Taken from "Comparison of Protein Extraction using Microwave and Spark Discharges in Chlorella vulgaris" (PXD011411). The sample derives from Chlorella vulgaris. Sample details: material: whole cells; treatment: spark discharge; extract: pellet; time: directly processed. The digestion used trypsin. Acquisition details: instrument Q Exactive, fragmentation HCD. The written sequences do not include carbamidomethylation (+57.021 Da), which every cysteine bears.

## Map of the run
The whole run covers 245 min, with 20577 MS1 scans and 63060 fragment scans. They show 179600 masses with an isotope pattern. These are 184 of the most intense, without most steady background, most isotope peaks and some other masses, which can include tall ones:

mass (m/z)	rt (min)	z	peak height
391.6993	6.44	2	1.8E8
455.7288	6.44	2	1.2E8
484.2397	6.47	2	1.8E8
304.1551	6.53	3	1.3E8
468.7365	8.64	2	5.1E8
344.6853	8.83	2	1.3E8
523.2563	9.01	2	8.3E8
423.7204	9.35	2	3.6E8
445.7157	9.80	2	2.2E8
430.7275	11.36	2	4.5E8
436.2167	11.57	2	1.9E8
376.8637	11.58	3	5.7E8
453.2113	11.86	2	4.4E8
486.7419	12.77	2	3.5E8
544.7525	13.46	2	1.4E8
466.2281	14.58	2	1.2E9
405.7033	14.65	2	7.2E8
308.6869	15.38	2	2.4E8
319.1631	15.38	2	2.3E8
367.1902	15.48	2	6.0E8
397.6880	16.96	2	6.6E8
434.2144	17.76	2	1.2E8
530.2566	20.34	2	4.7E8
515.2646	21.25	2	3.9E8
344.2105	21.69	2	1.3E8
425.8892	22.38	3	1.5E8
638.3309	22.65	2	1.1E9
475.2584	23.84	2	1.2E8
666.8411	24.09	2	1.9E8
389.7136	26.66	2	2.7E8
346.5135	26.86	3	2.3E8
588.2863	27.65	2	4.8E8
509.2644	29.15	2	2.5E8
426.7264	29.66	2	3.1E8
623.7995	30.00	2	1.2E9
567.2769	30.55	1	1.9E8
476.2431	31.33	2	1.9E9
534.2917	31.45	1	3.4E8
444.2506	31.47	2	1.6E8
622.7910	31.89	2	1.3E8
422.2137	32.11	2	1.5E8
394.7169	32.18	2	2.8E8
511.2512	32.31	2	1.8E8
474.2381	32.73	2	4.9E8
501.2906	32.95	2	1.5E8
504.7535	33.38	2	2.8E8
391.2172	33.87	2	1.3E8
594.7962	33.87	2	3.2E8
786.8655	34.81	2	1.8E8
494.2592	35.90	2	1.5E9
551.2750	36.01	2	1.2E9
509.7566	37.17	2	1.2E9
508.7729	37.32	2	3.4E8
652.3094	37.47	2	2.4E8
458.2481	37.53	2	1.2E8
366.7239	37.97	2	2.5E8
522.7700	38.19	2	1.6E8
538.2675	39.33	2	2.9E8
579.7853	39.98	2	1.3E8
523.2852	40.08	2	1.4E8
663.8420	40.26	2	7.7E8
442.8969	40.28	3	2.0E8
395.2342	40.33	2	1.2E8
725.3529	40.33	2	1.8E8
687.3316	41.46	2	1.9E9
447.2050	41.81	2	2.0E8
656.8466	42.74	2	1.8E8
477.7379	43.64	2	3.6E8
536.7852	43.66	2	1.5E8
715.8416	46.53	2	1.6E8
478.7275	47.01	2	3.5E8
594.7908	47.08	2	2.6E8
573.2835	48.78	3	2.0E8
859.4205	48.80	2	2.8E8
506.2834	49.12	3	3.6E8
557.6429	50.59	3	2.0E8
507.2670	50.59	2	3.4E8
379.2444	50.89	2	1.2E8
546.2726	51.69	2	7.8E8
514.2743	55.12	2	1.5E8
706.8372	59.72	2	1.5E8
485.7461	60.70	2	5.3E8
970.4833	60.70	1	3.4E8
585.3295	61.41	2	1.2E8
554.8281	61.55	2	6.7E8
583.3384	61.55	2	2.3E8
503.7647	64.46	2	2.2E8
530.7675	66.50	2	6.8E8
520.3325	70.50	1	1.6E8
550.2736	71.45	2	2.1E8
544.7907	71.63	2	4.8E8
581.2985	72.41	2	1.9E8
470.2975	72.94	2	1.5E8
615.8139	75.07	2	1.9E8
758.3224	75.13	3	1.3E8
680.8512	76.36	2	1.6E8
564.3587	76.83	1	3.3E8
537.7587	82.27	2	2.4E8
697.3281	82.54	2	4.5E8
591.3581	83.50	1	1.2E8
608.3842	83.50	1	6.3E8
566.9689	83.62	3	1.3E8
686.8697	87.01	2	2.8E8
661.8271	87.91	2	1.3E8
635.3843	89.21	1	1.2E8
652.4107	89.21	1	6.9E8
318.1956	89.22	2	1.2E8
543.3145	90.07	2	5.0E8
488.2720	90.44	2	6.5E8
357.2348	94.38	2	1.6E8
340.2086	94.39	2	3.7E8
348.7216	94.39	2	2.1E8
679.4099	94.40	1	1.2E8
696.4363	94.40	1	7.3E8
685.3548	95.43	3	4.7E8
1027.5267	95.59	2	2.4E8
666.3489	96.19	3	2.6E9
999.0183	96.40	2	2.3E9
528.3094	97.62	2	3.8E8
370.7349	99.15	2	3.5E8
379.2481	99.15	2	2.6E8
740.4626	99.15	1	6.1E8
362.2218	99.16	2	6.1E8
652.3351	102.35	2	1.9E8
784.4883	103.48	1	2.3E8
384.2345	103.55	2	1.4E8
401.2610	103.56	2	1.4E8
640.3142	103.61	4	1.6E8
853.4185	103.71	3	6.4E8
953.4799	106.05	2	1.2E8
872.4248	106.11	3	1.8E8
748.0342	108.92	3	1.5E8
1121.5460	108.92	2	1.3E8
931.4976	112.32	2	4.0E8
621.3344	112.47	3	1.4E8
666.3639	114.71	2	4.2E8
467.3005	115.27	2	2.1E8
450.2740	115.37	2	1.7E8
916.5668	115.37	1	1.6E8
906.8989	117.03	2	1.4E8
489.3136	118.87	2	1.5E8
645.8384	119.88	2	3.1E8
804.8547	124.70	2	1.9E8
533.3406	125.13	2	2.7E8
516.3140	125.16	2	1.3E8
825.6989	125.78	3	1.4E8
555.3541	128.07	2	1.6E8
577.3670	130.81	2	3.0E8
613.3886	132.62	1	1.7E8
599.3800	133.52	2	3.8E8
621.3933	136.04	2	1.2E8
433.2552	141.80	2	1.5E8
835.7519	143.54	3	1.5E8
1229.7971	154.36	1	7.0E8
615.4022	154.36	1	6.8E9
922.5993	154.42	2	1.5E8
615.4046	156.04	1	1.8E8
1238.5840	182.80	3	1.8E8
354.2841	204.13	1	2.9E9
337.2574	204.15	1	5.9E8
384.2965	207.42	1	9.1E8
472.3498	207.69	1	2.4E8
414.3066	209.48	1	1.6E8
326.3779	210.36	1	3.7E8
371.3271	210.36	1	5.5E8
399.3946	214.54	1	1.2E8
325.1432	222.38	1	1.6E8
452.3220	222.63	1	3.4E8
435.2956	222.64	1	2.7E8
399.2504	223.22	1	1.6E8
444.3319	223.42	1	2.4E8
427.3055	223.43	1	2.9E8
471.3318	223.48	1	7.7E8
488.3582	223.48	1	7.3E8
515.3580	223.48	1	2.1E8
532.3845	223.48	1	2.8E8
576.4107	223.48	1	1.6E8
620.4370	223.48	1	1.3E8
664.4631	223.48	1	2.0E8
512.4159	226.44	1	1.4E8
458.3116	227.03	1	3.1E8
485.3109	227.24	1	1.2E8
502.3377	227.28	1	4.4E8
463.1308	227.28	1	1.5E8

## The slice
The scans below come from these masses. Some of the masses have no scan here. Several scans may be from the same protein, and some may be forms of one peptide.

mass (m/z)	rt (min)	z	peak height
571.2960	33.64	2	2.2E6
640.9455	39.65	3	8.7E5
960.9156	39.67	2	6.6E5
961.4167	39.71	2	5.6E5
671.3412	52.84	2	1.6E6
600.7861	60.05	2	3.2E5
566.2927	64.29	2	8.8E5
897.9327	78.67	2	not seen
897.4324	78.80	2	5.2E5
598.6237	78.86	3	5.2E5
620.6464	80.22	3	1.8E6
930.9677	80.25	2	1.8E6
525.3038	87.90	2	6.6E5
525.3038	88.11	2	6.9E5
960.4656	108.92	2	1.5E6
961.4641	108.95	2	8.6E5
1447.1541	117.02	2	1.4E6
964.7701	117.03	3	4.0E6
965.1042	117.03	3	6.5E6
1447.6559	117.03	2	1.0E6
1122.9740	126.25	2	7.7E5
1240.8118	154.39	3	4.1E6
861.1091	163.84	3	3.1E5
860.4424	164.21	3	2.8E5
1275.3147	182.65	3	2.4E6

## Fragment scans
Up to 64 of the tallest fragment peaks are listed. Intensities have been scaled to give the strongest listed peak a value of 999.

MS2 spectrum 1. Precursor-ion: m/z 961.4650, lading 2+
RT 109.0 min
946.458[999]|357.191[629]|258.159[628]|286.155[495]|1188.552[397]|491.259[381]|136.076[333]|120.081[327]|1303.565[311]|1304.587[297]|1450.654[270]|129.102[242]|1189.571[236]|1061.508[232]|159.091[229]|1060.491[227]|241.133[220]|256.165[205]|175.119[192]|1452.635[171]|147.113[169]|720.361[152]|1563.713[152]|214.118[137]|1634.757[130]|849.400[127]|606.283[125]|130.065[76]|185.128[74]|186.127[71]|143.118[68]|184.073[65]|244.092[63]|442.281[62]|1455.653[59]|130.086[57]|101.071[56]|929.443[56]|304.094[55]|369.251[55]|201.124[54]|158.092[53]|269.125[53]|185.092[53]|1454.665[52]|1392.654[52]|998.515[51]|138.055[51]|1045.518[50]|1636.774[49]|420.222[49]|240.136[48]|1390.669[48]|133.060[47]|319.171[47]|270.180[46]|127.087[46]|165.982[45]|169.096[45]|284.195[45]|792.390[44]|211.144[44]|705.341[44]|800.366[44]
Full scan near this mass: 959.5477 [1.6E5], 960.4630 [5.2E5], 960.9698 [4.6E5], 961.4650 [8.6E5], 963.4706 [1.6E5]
Candidate peptides:
#1 WVALFDGANPGSVDATSGR at M+2 [99%]
From: Uncharacterized protein (D9Q98_002208, A0A9D4TVY1)
Peak assignments:
175.119	y1 +R
319.171	y3 +SG
420.222	y4 +T
491.259	y5 +A
606.283	y6 +D
705.341	y7 +V
792.390	y8 +S
849.400	y9 +G
946.458	y10 +P
1060.491	y11 +N
1188.552	y13 +GA
1303.565	y14 +D
1450.654	y15 +F
1563.713	y16 +L
1634.757	y17 +A
286.155	b2 +WV
357.191	b3 +A
158.092	y1-NH3
929.443	y10-NH3
258.159	a2
185.128	internal AL
244.092	internal DGA
269.125	internal NPG
284.195	internal VAL
120.081	immonium F
159.091	immonium W

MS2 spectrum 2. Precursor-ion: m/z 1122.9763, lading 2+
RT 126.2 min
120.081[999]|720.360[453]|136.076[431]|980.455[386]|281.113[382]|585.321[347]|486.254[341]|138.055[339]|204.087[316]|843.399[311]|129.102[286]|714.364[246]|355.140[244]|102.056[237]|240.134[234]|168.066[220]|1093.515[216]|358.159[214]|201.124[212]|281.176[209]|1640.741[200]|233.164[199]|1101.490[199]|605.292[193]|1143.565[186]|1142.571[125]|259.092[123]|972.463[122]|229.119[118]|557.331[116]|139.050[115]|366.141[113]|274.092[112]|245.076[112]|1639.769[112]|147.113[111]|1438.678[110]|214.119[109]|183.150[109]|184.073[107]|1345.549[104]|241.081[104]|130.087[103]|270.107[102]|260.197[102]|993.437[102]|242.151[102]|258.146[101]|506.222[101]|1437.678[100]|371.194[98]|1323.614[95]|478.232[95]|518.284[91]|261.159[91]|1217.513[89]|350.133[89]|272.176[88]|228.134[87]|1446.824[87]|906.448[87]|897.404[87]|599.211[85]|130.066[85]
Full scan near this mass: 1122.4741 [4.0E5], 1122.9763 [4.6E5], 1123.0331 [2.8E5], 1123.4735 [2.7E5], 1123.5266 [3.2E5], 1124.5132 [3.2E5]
Candidate peptides: no reliable match

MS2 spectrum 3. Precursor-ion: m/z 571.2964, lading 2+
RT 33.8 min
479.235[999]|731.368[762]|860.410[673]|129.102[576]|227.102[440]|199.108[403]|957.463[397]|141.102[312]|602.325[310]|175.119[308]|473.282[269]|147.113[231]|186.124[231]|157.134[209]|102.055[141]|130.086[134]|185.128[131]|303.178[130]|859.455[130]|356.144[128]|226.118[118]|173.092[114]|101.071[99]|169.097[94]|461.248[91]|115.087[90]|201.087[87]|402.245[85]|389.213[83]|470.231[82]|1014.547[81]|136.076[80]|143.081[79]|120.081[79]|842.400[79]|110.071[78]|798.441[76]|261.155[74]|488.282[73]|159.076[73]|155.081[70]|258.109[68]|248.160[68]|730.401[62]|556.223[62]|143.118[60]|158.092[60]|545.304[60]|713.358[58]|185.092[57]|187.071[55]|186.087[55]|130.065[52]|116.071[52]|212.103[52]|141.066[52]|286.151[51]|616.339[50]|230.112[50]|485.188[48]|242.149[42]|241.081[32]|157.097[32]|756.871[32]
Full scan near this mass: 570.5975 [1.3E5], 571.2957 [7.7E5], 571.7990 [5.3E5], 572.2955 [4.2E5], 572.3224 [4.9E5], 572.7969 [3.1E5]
Candidate peptides:
#1 LAPEEEAVQR [99%]
From: Uncharacterized protein (D9Q98_007361, A0A9D4TLA5)
Peak assignments:
175.119	y1 +R
303.178	y2 +Q
402.245	y3 +V
473.282	y4 +A
602.325	y5 +E
731.368	y6 +E
860.410	y7 +E
957.463	y8 +P
479.235	y8²⁺
185.128	b2 +LA
158.092	y1-NH3
286.151	y2-NH3
713.358	y6-H2O
842.400	y7-H2O
470.231	y8-H2O²⁺
157.134	a2
141.102	internal AP-CO
169.097	internal AP
173.092	internal EA-CO
199.108	internal PE-CO
201.087	internal EA
227.102	internal PE
356.144	internal PEE
485.188	internal PEEE
556.223	internal PEEEA
101.071	immonium Q
102.055	immonium E

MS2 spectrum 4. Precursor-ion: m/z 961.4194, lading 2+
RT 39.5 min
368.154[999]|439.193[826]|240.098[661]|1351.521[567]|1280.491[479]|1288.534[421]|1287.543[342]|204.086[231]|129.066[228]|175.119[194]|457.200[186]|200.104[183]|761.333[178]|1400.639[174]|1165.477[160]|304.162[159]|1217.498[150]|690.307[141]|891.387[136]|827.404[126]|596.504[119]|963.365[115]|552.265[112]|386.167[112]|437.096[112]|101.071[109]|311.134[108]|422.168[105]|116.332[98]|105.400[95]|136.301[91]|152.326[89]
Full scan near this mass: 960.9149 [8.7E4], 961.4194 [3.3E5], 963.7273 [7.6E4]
Candidate peptides:
#1 EQQALADQM[Oxidation]EAEQEER at M+1 [99%]
From: Uncharacterized protein (D9Q98_007361, A0A9D4TLA5)
Peak assignments:
175.119	y1 +R
304.162	y2 +E
690.307	y5 +EQE
761.333	y6 +A
1165.477	y9 +QM[Oxidation]E
1280.491	y10 +D
1351.521	y11 +A
386.167	b3 +EQQ
457.200	b4 +A
1287.543	y11-CH4SO
240.098	b2-H2O
368.154	b3-H2O
439.193	b4-H2O
200.104	internal QA
101.071	immonium Q

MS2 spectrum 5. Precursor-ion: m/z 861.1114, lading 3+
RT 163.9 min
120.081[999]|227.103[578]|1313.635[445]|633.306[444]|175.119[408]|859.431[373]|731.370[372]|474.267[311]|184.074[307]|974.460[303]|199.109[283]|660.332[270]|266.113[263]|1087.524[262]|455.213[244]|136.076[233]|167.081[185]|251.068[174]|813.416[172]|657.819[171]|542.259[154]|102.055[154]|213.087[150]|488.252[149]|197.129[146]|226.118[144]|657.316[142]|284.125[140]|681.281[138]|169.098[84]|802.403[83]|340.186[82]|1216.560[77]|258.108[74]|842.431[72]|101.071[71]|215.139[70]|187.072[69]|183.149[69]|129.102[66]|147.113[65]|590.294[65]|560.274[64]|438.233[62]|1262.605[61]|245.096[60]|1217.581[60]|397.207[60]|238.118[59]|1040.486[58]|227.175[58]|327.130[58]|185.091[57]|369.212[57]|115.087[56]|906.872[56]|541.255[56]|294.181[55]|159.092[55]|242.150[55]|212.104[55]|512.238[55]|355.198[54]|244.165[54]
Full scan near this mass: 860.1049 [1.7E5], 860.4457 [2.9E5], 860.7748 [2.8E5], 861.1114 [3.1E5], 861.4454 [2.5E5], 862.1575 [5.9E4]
Candidate peptides:
#1 LTVTFTEVNLFPELDGAAADALDR at M+3 [90%]
From: Uncharacterized protein (D9Q98_002208, A0A9D4TVY1)
Peak assignments:
175.119	y1 +R
474.267	y4 +ALD
660.332	y6 +AD
731.370	y7 +A
802.403	y8 +A
859.431	y9 +G
974.460	y10 +D
1087.524	y11 +L
1313.635	y13 +PE
657.316	y13²⁺
215.139	b2 +LT
197.129	b2-H2O
187.072	internal AD
199.109	internal PE-CO
227.103	internal PE
258.108	internal AAD
340.186	internal PEL
455.213	internal PELD
512.238	internal PELDG
102.055	immonium E
120.081	immonium F
657.819	y13²⁺ isotope

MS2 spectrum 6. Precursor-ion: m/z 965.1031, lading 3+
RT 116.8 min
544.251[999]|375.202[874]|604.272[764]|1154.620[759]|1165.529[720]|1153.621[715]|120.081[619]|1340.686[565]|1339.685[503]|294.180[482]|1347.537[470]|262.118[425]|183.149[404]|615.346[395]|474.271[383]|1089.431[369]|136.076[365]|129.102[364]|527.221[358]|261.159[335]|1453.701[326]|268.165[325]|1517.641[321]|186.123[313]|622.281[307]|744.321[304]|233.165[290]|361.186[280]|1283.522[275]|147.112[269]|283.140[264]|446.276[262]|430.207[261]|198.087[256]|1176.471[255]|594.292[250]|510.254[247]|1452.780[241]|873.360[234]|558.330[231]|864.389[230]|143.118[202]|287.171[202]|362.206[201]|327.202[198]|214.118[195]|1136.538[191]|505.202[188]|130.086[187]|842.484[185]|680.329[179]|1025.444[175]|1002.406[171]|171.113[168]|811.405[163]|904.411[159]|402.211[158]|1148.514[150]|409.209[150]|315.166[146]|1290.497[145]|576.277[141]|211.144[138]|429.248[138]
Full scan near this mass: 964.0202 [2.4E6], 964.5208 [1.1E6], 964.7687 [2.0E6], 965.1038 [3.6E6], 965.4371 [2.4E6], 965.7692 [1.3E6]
Candidate peptides:
#1 GTGVSGYPGGAFNPLGLGNSSEESM[Oxidation]TDFK at M+1 [98%]
From: Chlorophyll a-b binding protein, chloroplastic (D9Q98_001028, A0A9D4TZB8)
Peak assignments:
147.112	y1 +K
294.180	y2 +F
409.209	y3 +D
510.254	y4 +T
744.321	y6 +SM[Oxidation]
873.360	y7 +E
1002.406	y8 +E
1089.431	y9 +S
1176.471	y10 +S
1347.537	y12 +GN
1517.641	y14 +GL
864.389	y16²⁺ +PL
315.166	b4
622.281	b7 +SGY
904.411	b11
1165.529	b13 +FN
129.102	y1-H2O
130.086	y1-NH3
1025.444	y9-CH4SO
198.087	b3-H2O
604.272	b7-H2O
287.171	a4
268.165	internal PLG
283.140	internal PGGA
430.207	internal AFNP
544.251	internal PGGAFN
120.081	immonium F
136.076	immonium Y

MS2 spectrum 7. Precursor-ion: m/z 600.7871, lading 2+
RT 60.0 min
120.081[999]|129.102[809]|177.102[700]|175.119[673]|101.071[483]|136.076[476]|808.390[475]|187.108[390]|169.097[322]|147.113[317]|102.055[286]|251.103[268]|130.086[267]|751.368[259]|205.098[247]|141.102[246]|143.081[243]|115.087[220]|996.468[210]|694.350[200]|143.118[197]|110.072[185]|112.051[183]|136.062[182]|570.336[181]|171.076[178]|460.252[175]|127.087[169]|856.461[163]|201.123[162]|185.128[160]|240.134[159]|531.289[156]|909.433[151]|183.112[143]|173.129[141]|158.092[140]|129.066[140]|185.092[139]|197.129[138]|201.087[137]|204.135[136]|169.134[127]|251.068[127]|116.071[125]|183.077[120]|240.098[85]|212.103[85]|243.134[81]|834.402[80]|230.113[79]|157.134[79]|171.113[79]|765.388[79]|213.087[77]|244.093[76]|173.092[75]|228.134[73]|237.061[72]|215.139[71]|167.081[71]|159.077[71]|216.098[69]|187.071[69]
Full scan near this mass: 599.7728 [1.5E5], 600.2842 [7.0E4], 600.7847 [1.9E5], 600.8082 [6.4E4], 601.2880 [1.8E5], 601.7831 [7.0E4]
Candidate peptides:
#1 GFSTGGYAGLDR [99%]
From: Phospho-2-dehydro-3-deoxyheptonate aldolase (D9Q98_001915, A0A9D4Z0Q4)
Peak assignments:
175.119	y1 +R
460.252	y4 +GLD
531.289	y5 +A
694.350	y6 +Y
751.368	y7 +G
808.390	y8 +G
909.433	y9 +T
996.468	y10 +S
205.098	b2 +GF
158.092	y1-NH3
177.102	a2
216.098	internal TGG
120.081	immonium F
136.076	immonium Y

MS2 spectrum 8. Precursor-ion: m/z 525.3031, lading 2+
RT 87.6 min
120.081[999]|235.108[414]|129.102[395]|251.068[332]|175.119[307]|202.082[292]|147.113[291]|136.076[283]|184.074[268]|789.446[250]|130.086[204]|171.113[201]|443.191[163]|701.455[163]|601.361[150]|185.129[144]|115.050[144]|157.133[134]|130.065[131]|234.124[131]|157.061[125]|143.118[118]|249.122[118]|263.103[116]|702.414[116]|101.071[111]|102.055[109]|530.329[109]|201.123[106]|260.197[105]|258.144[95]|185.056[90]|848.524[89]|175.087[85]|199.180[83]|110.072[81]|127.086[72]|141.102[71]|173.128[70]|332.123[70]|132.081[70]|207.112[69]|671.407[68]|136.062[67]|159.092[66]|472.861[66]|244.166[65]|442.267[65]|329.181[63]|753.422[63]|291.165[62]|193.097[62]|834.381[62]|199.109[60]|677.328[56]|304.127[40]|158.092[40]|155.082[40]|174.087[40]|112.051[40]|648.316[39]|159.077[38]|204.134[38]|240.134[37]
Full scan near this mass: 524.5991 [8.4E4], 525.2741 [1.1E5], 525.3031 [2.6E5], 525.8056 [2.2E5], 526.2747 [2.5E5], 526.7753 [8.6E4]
Candidate peptides:
#1 SNFGSIALLK [99%]
From: Uncharacterized protein (D9Q98_002208, A0A9D4TVY1)
Peak assignments:
147.113	y1 +K
260.197	y2 +L
701.455	y7
848.524	y8 +F
202.082	b2 +SN
677.328	b7
129.102	y1-H2O
130.086	y1-NH3
184.074	b2-H2O
185.056	b2-NH3
332.123	b3-NH3
174.087	a2
240.134	internal GSI-H2O
258.144	internal GSI
329.181	internal GSIA
120.081	immonium F

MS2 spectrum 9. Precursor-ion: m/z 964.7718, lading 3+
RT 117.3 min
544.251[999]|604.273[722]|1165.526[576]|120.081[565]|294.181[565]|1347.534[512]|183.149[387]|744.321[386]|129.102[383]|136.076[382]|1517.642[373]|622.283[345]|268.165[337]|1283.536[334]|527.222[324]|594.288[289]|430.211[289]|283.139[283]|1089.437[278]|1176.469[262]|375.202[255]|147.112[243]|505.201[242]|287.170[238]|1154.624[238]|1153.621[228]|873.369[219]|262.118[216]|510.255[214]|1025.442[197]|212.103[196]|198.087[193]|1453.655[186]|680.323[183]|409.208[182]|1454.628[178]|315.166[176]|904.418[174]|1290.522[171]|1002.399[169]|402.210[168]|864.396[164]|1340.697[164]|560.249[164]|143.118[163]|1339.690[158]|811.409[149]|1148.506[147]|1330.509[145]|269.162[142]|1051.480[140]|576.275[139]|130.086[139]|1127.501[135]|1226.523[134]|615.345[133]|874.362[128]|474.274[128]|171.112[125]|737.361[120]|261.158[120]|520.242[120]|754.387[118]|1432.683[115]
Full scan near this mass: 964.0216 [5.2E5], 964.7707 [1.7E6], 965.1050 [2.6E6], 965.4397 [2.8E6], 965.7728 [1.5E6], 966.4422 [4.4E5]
Candidate peptides:
#1 GTGVSGYPGGAFNPLGLGNSSEESM[Oxidation]TDFK [99%]
From: Chlorophyll a-b binding protein, chloroplastic (D9Q98_001028, A0A9D4TZB8)
Peak assignments:
147.112	y1 +K
294.181	y2 +F
409.208	y3 +D
510.255	y4 +T
744.321	y6 +SM[Oxidation]
873.369	y7 +E
1002.399	y8 +E
1089.437	y9 +S
1176.469	y10 +S
1290.522	y11 +N
1347.534	y12 +G
1517.642	y14 +GL
864.396	y16²⁺ +PL
315.166	b4
622.283	b7 +SGY
904.418	b11
1051.480	b12 +F
1165.526	b13 +N
1432.683	b16 +PLG
129.102	y1-H2O
130.086	y1-NH3
680.323	y6-CH4SO
1025.442	y9-CH4SO
1226.523	y11-CH4SO
1283.536	y12-CH4SO
1330.509	y12-NH3
1127.501	y22-NH3²⁺
198.087	b3-H2O
604.273	b7-H2O
1148.506	b13-NH3
287.170	a4
594.288	a7
143.118	internal LG-CO
171.112	internal LG
212.103	internal NP
262.118	internal FN
268.165	internal PLG
283.139	internal PGGA
430.211	internal AFNP
544.251	internal PGGAFN
120.081	immonium F
136.076	immonium Y

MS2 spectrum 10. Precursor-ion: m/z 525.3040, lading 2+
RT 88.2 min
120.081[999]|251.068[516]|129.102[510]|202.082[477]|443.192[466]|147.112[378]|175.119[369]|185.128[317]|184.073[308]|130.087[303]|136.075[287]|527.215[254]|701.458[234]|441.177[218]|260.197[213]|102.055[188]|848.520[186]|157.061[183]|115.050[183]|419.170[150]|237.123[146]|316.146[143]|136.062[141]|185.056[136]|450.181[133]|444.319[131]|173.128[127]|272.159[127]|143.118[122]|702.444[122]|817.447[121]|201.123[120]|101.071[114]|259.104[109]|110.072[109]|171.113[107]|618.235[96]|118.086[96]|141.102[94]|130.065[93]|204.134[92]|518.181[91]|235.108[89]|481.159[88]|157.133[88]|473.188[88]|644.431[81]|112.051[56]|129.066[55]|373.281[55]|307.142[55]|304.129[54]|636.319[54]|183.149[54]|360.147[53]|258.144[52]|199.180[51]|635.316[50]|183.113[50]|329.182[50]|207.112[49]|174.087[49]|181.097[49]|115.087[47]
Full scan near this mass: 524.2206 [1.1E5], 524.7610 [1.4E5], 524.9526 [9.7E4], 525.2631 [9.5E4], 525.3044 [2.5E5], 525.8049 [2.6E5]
Same precursor as scan 8. Recurring here: that scan's b2, y1, y2, y7 and y8.
Candidate peptides:
#1 SNFGSIALLK [99%]
From: Uncharacterized protein (D9Q98_002208, A0A9D4TVY1)
Peak assignments:
147.112	y1 +K
260.197	y2 +L
373.281	y3 +L
444.319	y4 +A
644.431	y6 +SI
701.458	y7 +G
848.520	y8 +F
202.082	b2 +SN
129.102	y1-H2O
130.087	y1-NH3
184.073	b2-H2O
185.056	b2-NH3
174.087	a2
258.144	internal GSI
272.159	internal SIA
329.182	internal GSIA
120.081	immonium F

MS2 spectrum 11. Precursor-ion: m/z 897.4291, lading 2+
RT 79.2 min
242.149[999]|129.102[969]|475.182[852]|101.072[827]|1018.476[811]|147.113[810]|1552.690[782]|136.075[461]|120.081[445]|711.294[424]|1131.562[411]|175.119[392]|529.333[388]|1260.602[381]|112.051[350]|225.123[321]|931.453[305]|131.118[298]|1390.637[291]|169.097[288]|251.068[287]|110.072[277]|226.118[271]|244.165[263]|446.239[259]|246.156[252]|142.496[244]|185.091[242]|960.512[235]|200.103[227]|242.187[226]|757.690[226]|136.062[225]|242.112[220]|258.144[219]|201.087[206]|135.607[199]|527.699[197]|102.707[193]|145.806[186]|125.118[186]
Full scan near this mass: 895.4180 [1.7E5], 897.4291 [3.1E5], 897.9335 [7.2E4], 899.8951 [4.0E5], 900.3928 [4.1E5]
Candidate peptides:
#1 IQYEELSDEQIAEAR [99%]
From: Uncharacterized protein (D9Q98_007361, A0A9D4TLA5)
Peak assignments:
175.119	y1 +R
246.156	y2 +A
446.239	y4 +AE
931.453	y8
1018.476	y9 +S
1131.562	y10 +L
1260.602	y11 +E
1552.690	y13 +YE
242.149	b2 +IQ
225.123	b2-NH3
101.072	immonium Q
136.075	immonium Y

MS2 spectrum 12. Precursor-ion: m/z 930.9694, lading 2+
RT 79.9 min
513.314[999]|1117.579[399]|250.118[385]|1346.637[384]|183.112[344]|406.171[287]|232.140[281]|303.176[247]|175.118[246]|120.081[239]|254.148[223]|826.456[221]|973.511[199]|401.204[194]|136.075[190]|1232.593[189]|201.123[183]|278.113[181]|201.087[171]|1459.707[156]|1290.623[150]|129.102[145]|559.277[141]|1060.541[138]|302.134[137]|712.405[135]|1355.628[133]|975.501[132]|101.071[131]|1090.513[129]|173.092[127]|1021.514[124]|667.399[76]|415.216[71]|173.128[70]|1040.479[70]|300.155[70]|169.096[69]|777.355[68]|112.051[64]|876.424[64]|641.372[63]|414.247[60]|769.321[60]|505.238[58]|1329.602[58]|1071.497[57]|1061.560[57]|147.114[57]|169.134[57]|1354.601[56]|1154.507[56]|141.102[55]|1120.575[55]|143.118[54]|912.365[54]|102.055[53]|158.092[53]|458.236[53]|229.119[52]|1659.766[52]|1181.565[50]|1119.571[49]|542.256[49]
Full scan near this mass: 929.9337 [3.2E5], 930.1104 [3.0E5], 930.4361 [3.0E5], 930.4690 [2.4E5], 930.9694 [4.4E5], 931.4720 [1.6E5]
Candidate peptides:
#1 VTAELNDGSFNAQPLAGR at M+1 [99%]
From: Uncharacterized protein (D9Q98_002208, A0A9D4TVY1)
Peak assignments:
175.118	y1 +R
232.140	y2 +G
303.176	y3 +A
513.314	y5 +PL
641.372	y6 +Q
712.405	y7 +A
826.456	y8 +N
973.511	y9 +F
1060.541	y10 +S
1117.579	y11 +G
1232.593	y12 +D
1346.637	y13 +N
1459.707	y14 +L
201.123	b2 +VT
401.204	b4 +AE
158.092	y1-NH3
183.112	b2-H2O
254.148	b3-H2O
1329.602	b13-H2O
173.128	a2
173.092	internal TA
201.087	internal AE
302.134	internal TAE
406.171	internal GSFN
415.216	internal TAEL
101.071	immonium Q
102.055	immonium E
120.081	immonium F

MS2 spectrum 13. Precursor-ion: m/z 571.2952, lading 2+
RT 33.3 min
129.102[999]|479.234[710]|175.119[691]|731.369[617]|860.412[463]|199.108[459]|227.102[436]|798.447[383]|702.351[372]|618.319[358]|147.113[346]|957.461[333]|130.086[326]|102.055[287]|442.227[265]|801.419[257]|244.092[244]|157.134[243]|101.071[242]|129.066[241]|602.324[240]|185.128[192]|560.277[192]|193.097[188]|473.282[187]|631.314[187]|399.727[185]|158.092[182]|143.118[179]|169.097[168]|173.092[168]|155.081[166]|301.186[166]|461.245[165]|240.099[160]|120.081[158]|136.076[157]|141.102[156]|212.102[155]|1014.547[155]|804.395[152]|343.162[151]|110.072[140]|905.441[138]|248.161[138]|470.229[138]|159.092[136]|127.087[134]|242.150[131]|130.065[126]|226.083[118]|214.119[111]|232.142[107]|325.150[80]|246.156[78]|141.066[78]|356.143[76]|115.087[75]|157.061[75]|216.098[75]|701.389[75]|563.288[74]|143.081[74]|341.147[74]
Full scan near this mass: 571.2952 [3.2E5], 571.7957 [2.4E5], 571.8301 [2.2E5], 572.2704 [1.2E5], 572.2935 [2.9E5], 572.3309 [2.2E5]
Same precursor as scan 3. Recurring here: that scan's b2, y1, y4, y5, y6, y7, y8 and y8²⁺.
Candidate peptides:
#1 LAPEEEAVQR [99%]
From: Uncharacterized protein (D9Q98_007361, A0A9D4TLA5)
Peak assignments:
175.119	y1 +R
473.282	y4 +AVQ
602.324	y5 +E
731.369	y6 +E
860.412	y7 +E
957.461	y8 +P
479.234	y8²⁺
185.128	b2 +LA
158.092	y1-NH3
470.229	y8-H2O²⁺
157.134	a2
356.143	internal PEE
101.071	immonium Q
102.055	immonium E

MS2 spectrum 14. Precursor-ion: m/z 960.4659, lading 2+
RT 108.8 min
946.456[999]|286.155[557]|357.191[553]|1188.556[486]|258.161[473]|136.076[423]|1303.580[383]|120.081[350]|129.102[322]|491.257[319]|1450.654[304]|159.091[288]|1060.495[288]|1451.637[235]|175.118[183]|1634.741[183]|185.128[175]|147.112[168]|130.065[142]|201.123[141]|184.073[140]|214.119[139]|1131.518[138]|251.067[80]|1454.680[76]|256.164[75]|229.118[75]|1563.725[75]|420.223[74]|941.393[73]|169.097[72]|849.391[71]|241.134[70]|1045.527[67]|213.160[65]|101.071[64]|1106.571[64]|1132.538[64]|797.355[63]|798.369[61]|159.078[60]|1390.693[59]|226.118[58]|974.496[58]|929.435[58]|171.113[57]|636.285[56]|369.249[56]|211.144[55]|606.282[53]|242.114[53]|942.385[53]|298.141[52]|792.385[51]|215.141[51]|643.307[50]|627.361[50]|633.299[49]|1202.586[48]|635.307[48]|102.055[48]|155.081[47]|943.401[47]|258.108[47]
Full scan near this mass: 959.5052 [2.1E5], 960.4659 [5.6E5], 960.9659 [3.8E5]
Candidate peptides:
#1 WVALFDGANPGSVDATSGR [99%]
From: Uncharacterized protein (D9Q98_002208, A0A9D4TVY1)
Peak assignments:
175.118	y1 +R
420.223	y4 +TSG
491.257	y5 +A
606.282	y6 +D
792.385	y8 +SV
849.391	y9 +G
946.456	y10 +P
1060.495	y11 +N
1188.556	y13 +GA
1303.580	y14 +D
1450.654	y15 +F
1563.725	y16 +L
286.155	b2 +WV
357.191	b3 +A
929.435	y10-NH3
258.161	a2
155.081	internal PG
171.113	internal VA
185.128	internal AL
242.114	internal PGS
120.081	immonium F
159.091	immonium W

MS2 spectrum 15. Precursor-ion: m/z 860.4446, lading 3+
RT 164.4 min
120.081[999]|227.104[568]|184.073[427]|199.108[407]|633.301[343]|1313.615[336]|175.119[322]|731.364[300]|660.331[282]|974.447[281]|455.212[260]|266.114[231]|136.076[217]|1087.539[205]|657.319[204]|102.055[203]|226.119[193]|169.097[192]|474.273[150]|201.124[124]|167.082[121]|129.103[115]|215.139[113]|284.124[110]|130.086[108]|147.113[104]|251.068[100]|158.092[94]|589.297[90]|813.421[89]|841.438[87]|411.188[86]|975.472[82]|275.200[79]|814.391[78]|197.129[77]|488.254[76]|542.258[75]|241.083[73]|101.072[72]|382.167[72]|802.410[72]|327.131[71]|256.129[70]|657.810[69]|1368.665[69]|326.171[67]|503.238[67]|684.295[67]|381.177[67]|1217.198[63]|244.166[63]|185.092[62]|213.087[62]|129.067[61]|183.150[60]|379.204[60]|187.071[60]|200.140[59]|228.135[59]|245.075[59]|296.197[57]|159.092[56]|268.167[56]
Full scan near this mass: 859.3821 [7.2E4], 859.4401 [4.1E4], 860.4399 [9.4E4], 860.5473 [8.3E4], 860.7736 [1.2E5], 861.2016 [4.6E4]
Candidate peptides:
#1 LTVTFTEVNLFPELDGAAADALDR at M+1 [85%]
#2 other [15%]
From: Uncharacterized protein (D9Q98_002208, A0A9D4TVY1)
Peak assignments:
175.119	y1 +R
474.273	y4 +ALD
589.297	y5 +D
660.331	y6 +A
731.364	y7 +A
802.410	y8 +A
974.447	y10 +DG
1087.539	y11 +L
1313.615	y13 +PE
657.319	y13²⁺
215.139	b2 +LT
158.092	y1-NH3
197.129	b2-H2O
296.197	b3-H2O
455.212	internal PELD
102.055	immonium E
120.081	immonium F

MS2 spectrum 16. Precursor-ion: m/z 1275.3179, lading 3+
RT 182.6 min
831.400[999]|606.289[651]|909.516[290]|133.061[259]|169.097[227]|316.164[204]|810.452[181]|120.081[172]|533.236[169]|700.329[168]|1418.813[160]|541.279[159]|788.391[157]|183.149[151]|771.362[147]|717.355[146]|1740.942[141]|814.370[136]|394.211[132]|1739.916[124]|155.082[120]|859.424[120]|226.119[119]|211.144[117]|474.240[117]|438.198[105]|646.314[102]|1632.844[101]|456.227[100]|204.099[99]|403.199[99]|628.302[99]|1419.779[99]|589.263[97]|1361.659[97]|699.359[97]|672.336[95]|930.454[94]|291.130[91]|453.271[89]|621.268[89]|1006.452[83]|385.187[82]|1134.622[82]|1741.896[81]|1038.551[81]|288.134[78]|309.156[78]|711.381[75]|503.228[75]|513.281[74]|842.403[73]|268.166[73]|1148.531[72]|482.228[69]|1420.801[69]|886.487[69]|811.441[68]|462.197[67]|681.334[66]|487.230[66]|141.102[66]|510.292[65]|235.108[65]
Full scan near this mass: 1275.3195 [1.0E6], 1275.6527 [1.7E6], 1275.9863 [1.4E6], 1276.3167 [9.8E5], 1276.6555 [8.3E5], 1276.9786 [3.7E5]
Candidate peptides: none found

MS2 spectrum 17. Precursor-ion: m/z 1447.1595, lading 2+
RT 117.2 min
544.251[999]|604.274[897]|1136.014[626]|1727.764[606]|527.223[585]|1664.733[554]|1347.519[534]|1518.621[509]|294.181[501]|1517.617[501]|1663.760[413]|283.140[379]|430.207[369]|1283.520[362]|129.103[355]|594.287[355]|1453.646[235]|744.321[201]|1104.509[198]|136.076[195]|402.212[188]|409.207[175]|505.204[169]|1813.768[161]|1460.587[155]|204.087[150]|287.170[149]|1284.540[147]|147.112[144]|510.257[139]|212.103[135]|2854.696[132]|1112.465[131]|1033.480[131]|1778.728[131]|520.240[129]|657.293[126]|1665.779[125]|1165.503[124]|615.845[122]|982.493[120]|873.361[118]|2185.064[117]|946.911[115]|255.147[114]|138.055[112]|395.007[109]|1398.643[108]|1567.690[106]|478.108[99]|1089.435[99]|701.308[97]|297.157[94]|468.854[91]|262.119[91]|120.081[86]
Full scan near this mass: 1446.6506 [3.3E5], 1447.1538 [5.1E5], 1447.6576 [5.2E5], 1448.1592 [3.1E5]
Candidate peptides:
#1 GTGVSGYPGGAFNPLGLGNSSEESM[Oxidation]TDFK at M+1 [90%]
From: Chlorophyll a-b binding protein, chloroplastic (D9Q98_001028, A0A9D4TZB8)
Peak assignments:
147.112	y1 +K
294.181	y2 +F
409.207	y3 +D
510.257	y4 +T
657.293	y5 +M[Oxidation]
744.321	y6 +S
873.361	y7 +E
1089.435	y9 +SE
1347.519	y12 +GNS
1517.617	y14 +GL
1727.764	y16 +PL
1136.014	y22²⁺
129.103	y1-H2O
1112.465	y10-CH4SO
1453.646	y14-CH4SO
297.157	b4-H2O
604.274	b7-H2O
1033.480	b12-H2O
212.103	internal PGG
283.140	internal PGGA
430.207	internal AFNP
544.251	internal PGGAFN
120.081	immonium F
136.076	immonium Y
1518.621	y14 isotope

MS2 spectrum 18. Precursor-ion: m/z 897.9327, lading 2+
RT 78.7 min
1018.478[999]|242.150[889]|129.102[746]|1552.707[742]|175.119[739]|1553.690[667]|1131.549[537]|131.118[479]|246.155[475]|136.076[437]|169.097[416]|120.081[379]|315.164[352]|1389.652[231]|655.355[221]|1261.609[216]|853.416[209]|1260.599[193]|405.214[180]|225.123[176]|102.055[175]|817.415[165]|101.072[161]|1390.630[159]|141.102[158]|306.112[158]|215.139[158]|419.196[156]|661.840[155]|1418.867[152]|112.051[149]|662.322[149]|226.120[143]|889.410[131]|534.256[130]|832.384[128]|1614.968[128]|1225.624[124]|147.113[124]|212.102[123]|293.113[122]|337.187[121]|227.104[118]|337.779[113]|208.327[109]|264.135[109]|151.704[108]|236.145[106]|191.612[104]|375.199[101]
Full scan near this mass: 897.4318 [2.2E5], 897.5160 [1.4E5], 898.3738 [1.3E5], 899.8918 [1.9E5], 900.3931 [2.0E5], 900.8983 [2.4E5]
Candidate peptides:
#1 IQYEELSDEQIAEAR at M+1 [99%]
From: Uncharacterized protein (D9Q98_007361, A0A9D4TLA5)
Peak assignments:
175.119	y1 +R
246.155	y2 +A
375.199	y3 +E
1018.478	y9
1131.549	y10 +L
1260.599	y11 +E
1389.652	y12 +E
1552.707	y13 +Y
242.150	b2 +IQ
405.214	b3 +Y
534.256	b4 +E
832.384	y14-NH3²⁺
225.123	b2-NH3
293.113	internal YE
101.072	immonium Q
102.055	immonium E
136.076	immonium Y
1261.609	y11 isotope

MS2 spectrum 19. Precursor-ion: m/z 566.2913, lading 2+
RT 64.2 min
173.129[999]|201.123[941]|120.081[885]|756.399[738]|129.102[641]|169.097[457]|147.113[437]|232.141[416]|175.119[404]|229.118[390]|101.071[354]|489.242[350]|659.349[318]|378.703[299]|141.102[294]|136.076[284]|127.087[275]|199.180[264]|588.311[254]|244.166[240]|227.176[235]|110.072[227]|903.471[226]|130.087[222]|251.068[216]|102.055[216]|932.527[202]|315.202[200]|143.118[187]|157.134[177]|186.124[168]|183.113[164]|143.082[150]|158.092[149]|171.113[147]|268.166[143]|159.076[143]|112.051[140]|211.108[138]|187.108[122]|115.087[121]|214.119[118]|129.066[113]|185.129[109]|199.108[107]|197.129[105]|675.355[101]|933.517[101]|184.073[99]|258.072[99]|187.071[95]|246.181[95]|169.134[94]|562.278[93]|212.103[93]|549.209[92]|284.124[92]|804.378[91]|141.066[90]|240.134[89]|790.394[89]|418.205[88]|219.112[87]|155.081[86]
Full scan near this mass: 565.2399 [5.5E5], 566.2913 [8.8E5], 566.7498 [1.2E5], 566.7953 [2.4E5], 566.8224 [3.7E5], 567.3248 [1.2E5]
Candidate peptides:
#1 EVFPAVAADGR [99%]
From: mannose-1-phosphate guanylyltransferase (D9Q98_005514, A0A9D4TM75)
Peak assignments:
175.119	y1 +R
232.141	y2 +G
418.205	y4 +AD
489.242	y5 +A
588.311	y6 +V
659.349	y7 +A
756.399	y8 +P
378.703	y8²⁺
903.471	y9 +F
229.118	b2 +EV
158.092	y1-NH3
211.108	b2-H2O
102.055	a1
201.123	a2
268.166	internal PAV
120.081	immonium F

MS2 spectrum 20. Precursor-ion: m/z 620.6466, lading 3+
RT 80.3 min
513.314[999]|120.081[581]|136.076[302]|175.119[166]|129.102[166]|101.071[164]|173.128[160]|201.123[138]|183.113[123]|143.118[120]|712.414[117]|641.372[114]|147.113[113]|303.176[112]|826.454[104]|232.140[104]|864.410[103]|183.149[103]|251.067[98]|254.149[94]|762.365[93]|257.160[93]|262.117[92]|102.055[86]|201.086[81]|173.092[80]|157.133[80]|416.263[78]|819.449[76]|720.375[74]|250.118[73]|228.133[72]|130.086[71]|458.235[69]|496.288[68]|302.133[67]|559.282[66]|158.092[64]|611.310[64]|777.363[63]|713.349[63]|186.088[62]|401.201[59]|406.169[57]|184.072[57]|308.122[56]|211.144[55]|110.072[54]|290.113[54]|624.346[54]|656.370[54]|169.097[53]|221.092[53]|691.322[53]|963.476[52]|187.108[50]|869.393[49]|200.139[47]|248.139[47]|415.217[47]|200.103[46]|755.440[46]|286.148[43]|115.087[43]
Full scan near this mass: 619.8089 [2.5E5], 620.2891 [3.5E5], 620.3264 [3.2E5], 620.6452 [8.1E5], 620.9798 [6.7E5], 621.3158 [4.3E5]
Candidate peptides:
#1 VTAELNDGSFNAQPLAGR [99%]
From: Uncharacterized protein (D9Q98_002208, A0A9D4TVY1)
Peak assignments:
175.119	y1 +R
232.140	y2 +G
303.176	y3 +A
416.263	y4 +L
513.314	y5 +P
257.160	y5²⁺
641.372	y6 +Q
712.414	y7 +A
826.454	y8 +N
201.123	b2 +VT
401.201	b4 +AE
158.092	y1-NH3
286.148	y3-NH3
496.288	y5-NH3
624.346	y6-NH3
183.113	b2-H2O
254.149	b3-H2O
611.310	b6-NH3
869.393	b9-H2O
173.128	a2
173.092	internal TA
183.149	internal PL-CO
186.088	internal NA
200.103	internal AQ
200.139	internal LN-CO
201.086	internal AE
211.144	internal PL
228.133	internal LN
262.117	internal FN
302.133	internal TAE
406.169	internal GSFN
415.217	internal TAEL
101.071	immonium Q
102.055	immonium E
120.081	immonium F

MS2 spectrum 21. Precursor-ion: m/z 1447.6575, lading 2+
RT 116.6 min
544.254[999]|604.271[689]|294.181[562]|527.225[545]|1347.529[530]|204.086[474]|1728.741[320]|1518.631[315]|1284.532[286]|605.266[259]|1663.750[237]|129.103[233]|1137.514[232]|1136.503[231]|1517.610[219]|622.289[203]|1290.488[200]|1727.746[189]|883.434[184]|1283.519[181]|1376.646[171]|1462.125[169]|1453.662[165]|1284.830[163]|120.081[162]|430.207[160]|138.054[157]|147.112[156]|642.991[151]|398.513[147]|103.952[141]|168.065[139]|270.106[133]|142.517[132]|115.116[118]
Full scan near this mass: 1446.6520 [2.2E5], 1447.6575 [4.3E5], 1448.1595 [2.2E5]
Candidate peptides:
#1 GTGVSGYPGGAFNPLGLGNSSEESM[Oxidation]TDFK at M+2 [50%]
#2 GTGVSGYPGGAFN[Deamidated]PLGLGNSSEESM[Oxidation]TDFK at M+1 [5%]
#3 other [45%]
From: Chlorophyll a-b binding protein, chloroplastic (D9Q98_001028, A0A9D4TZB8), if the peptide is right
Peak assignments for the first candidate:
147.112	y1 +K
294.181	y2 +F
1290.488	y11
1347.529	y12 +G
1517.610	y14 +GL
1727.746	y16 +PL
622.289	b7
129.103	y1-H2O
604.271	b7-H2O
430.207	internal AFNP
120.081	immonium F
1728.741	y16 isotope

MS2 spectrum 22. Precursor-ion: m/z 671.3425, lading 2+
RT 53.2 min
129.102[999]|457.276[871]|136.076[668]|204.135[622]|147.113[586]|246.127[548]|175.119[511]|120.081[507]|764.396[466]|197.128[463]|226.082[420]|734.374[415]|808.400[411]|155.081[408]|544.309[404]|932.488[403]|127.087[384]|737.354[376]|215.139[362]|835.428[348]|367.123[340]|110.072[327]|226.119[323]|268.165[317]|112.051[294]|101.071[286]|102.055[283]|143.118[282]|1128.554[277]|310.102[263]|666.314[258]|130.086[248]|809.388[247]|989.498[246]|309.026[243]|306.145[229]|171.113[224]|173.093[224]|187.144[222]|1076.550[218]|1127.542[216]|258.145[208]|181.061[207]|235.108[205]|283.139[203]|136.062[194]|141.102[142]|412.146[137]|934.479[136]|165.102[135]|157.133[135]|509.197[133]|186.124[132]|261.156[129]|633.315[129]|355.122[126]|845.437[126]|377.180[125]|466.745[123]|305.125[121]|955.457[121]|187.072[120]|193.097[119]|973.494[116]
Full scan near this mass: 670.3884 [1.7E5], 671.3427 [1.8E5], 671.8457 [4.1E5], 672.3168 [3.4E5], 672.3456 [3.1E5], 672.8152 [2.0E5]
Candidate peptides:
#1 LTATFAAGGYQNK [99%]
From: Uncharacterized protein (D9Q98_002347, A0A9D4TWB1)
Peak assignments:
147.113	y1 +K
261.156	y2 +N
666.314	y6
737.354	y7 +A
808.400	y8 +A
955.457	y9 +F
1127.542	y11 +AT
215.139	b2 +LT
129.102	y1-H2O
130.086	y1-NH3
197.128	b2-H2O
268.165	b3-H2O
187.144	a2
101.071	immonium Q
120.081	immonium F
136.076	immonium Y
1128.554	y11 isotope

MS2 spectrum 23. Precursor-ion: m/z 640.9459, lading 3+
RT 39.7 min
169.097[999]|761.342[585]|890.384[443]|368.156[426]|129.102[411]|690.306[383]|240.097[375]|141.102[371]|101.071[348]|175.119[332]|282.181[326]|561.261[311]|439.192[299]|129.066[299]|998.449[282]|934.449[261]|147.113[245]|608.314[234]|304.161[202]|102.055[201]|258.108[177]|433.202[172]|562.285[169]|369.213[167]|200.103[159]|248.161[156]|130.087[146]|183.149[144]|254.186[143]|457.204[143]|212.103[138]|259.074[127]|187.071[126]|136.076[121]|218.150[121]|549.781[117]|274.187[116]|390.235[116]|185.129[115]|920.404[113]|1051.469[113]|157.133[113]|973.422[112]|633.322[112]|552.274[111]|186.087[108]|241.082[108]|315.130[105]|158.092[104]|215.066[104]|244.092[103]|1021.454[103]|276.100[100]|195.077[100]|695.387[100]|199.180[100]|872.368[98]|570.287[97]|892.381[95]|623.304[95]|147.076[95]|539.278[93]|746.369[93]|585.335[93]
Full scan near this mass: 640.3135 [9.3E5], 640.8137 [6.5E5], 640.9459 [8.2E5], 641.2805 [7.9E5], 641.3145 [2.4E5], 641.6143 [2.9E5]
Candidate peptides:
#1 EQQALADQM[Oxidation]EAEQEER [99%]
From: Uncharacterized protein (D9Q98_007361, A0A9D4TLA5)
Peak assignments:
175.119	y1 +R
304.161	y2 +E
433.202	y3 +E
561.261	y4 +Q
690.306	y5 +E
761.342	y6 +A
890.384	y7 +E
258.108	b2 +EQ
457.204	b4 +QA
570.287	b5 +L
158.092	y1-NH3
872.368	y7-H2O
973.422	y8-CH4SO
240.097	b2-H2O
241.082	b2-NH3
368.156	b3-H2O
439.192	b4-H2O
552.274	b5-H2O
102.055	a1
315.130	internal ADQ
101.071	immonium Q

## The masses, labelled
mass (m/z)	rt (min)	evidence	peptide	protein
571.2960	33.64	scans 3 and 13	LAPEEEAVQR	Uncharacterized protein (A0A9D4TLA5)
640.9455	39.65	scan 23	EQQALADQM[Oxidation]EAEQEER	Uncharacterized protein (A0A9D4TLA5)
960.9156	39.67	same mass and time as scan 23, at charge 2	EQQALADQM[Oxidation]EAEQEER	Uncharacterized protein (A0A9D4TLA5)
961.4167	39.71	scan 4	EQQALADQM[Oxidation]EAEQEER at M+1	Uncharacterized protein (A0A9D4TLA5)
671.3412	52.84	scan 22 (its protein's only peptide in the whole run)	LTATFAAGGYQNK	Uncharacterized protein (A0A9D4TWB1) (rests on one peptide)
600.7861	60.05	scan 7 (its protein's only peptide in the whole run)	GFSTGGYAGLDR	Phospho-2-dehydro-3-deoxyheptonate aldolase (A0A9D4Z0Q4) (rests on one peptide)
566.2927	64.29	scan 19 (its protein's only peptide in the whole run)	EVFPAVAADGR	mannose-1-phosphate guanylyltransferase (A0A9D4TM75) (rests on one peptide)
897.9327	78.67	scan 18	IQYEELSDEQIAEAR at M+1	Uncharacterized protein (A0A9D4TLA5)
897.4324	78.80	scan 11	IQYEELSDEQIAEAR	Uncharacterized protein (A0A9D4TLA5)
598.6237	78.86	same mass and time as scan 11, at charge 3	IQYEELSDEQIAEAR	Uncharacterized protein (A0A9D4TLA5)
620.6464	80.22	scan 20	VTAELNDGSFNAQPLAGR	Uncharacterized protein (A0A9D4TVY1)
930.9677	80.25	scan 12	VTAELNDGSFNAQPLAGR at M+1	Uncharacterized protein (A0A9D4TVY1)
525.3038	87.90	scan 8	SNFGSIALLK	Uncharacterized protein (A0A9D4TVY1)
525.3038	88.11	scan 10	SNFGSIALLK	Uncharacterized protein (A0A9D4TVY1)
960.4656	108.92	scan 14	WVALFDGANPGSVDATSGR	Uncharacterized protein (A0A9D4TVY1)
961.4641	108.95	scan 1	WVALFDGANPGSVDATSGR at M+2	Uncharacterized protein (A0A9D4TVY1)
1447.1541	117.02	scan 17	GTGVSGYPGGAFNPLGLGNSSEESM[Oxidation]TDFK at M+1	Chlorophyll a-b binding protein, chloroplastic (A0A9D4TZB8)
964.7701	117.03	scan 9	GTGVSGYPGGAFNPLGLGNSSEESM[Oxidation]TDFK	Chlorophyll a-b binding protein, chloroplastic (A0A9D4TZB8)
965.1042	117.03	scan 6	GTGVSGYPGGAFNPLGLGNSSEESM[Oxidation]TDFK at M+1	Chlorophyll a-b binding protein, chloroplastic (A0A9D4TZB8)
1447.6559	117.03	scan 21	GTGVSGYPGGAFNPLGLGNSSEESM[Oxidation]TDFK at M+2 (uncertain)	Chlorophyll a-b binding protein, chloroplastic (A0A9D4TZB8), if the peptide is right
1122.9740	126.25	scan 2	no label	-
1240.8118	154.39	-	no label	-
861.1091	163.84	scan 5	LTVTFTEVNLFPELDGAAADALDR at M+3	Uncharacterized protein (A0A9D4TVY1)
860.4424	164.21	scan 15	LTVTFTEVNLFPELDGAAADALDR at M+1	Uncharacterized protein (A0A9D4TVY1)
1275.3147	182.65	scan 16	no label	-

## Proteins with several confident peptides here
- Scans 1, 5, 8, 10, 12, 14, 15 and 20: 4 peptides of Uncharacterized protein (D9Q98_002208, A0A9D4TVY1). These scans cover residues 49-66, 150-192 and 219-228 of its 231 residues.
- Scans 3, 4, 11, 13, 18 and 23: 3 peptides of Uncharacterized protein (D9Q98_007361, A0A9D4TLA5). These scans cover residues 128-142, 175-184 and 203-218 of its 229 residues.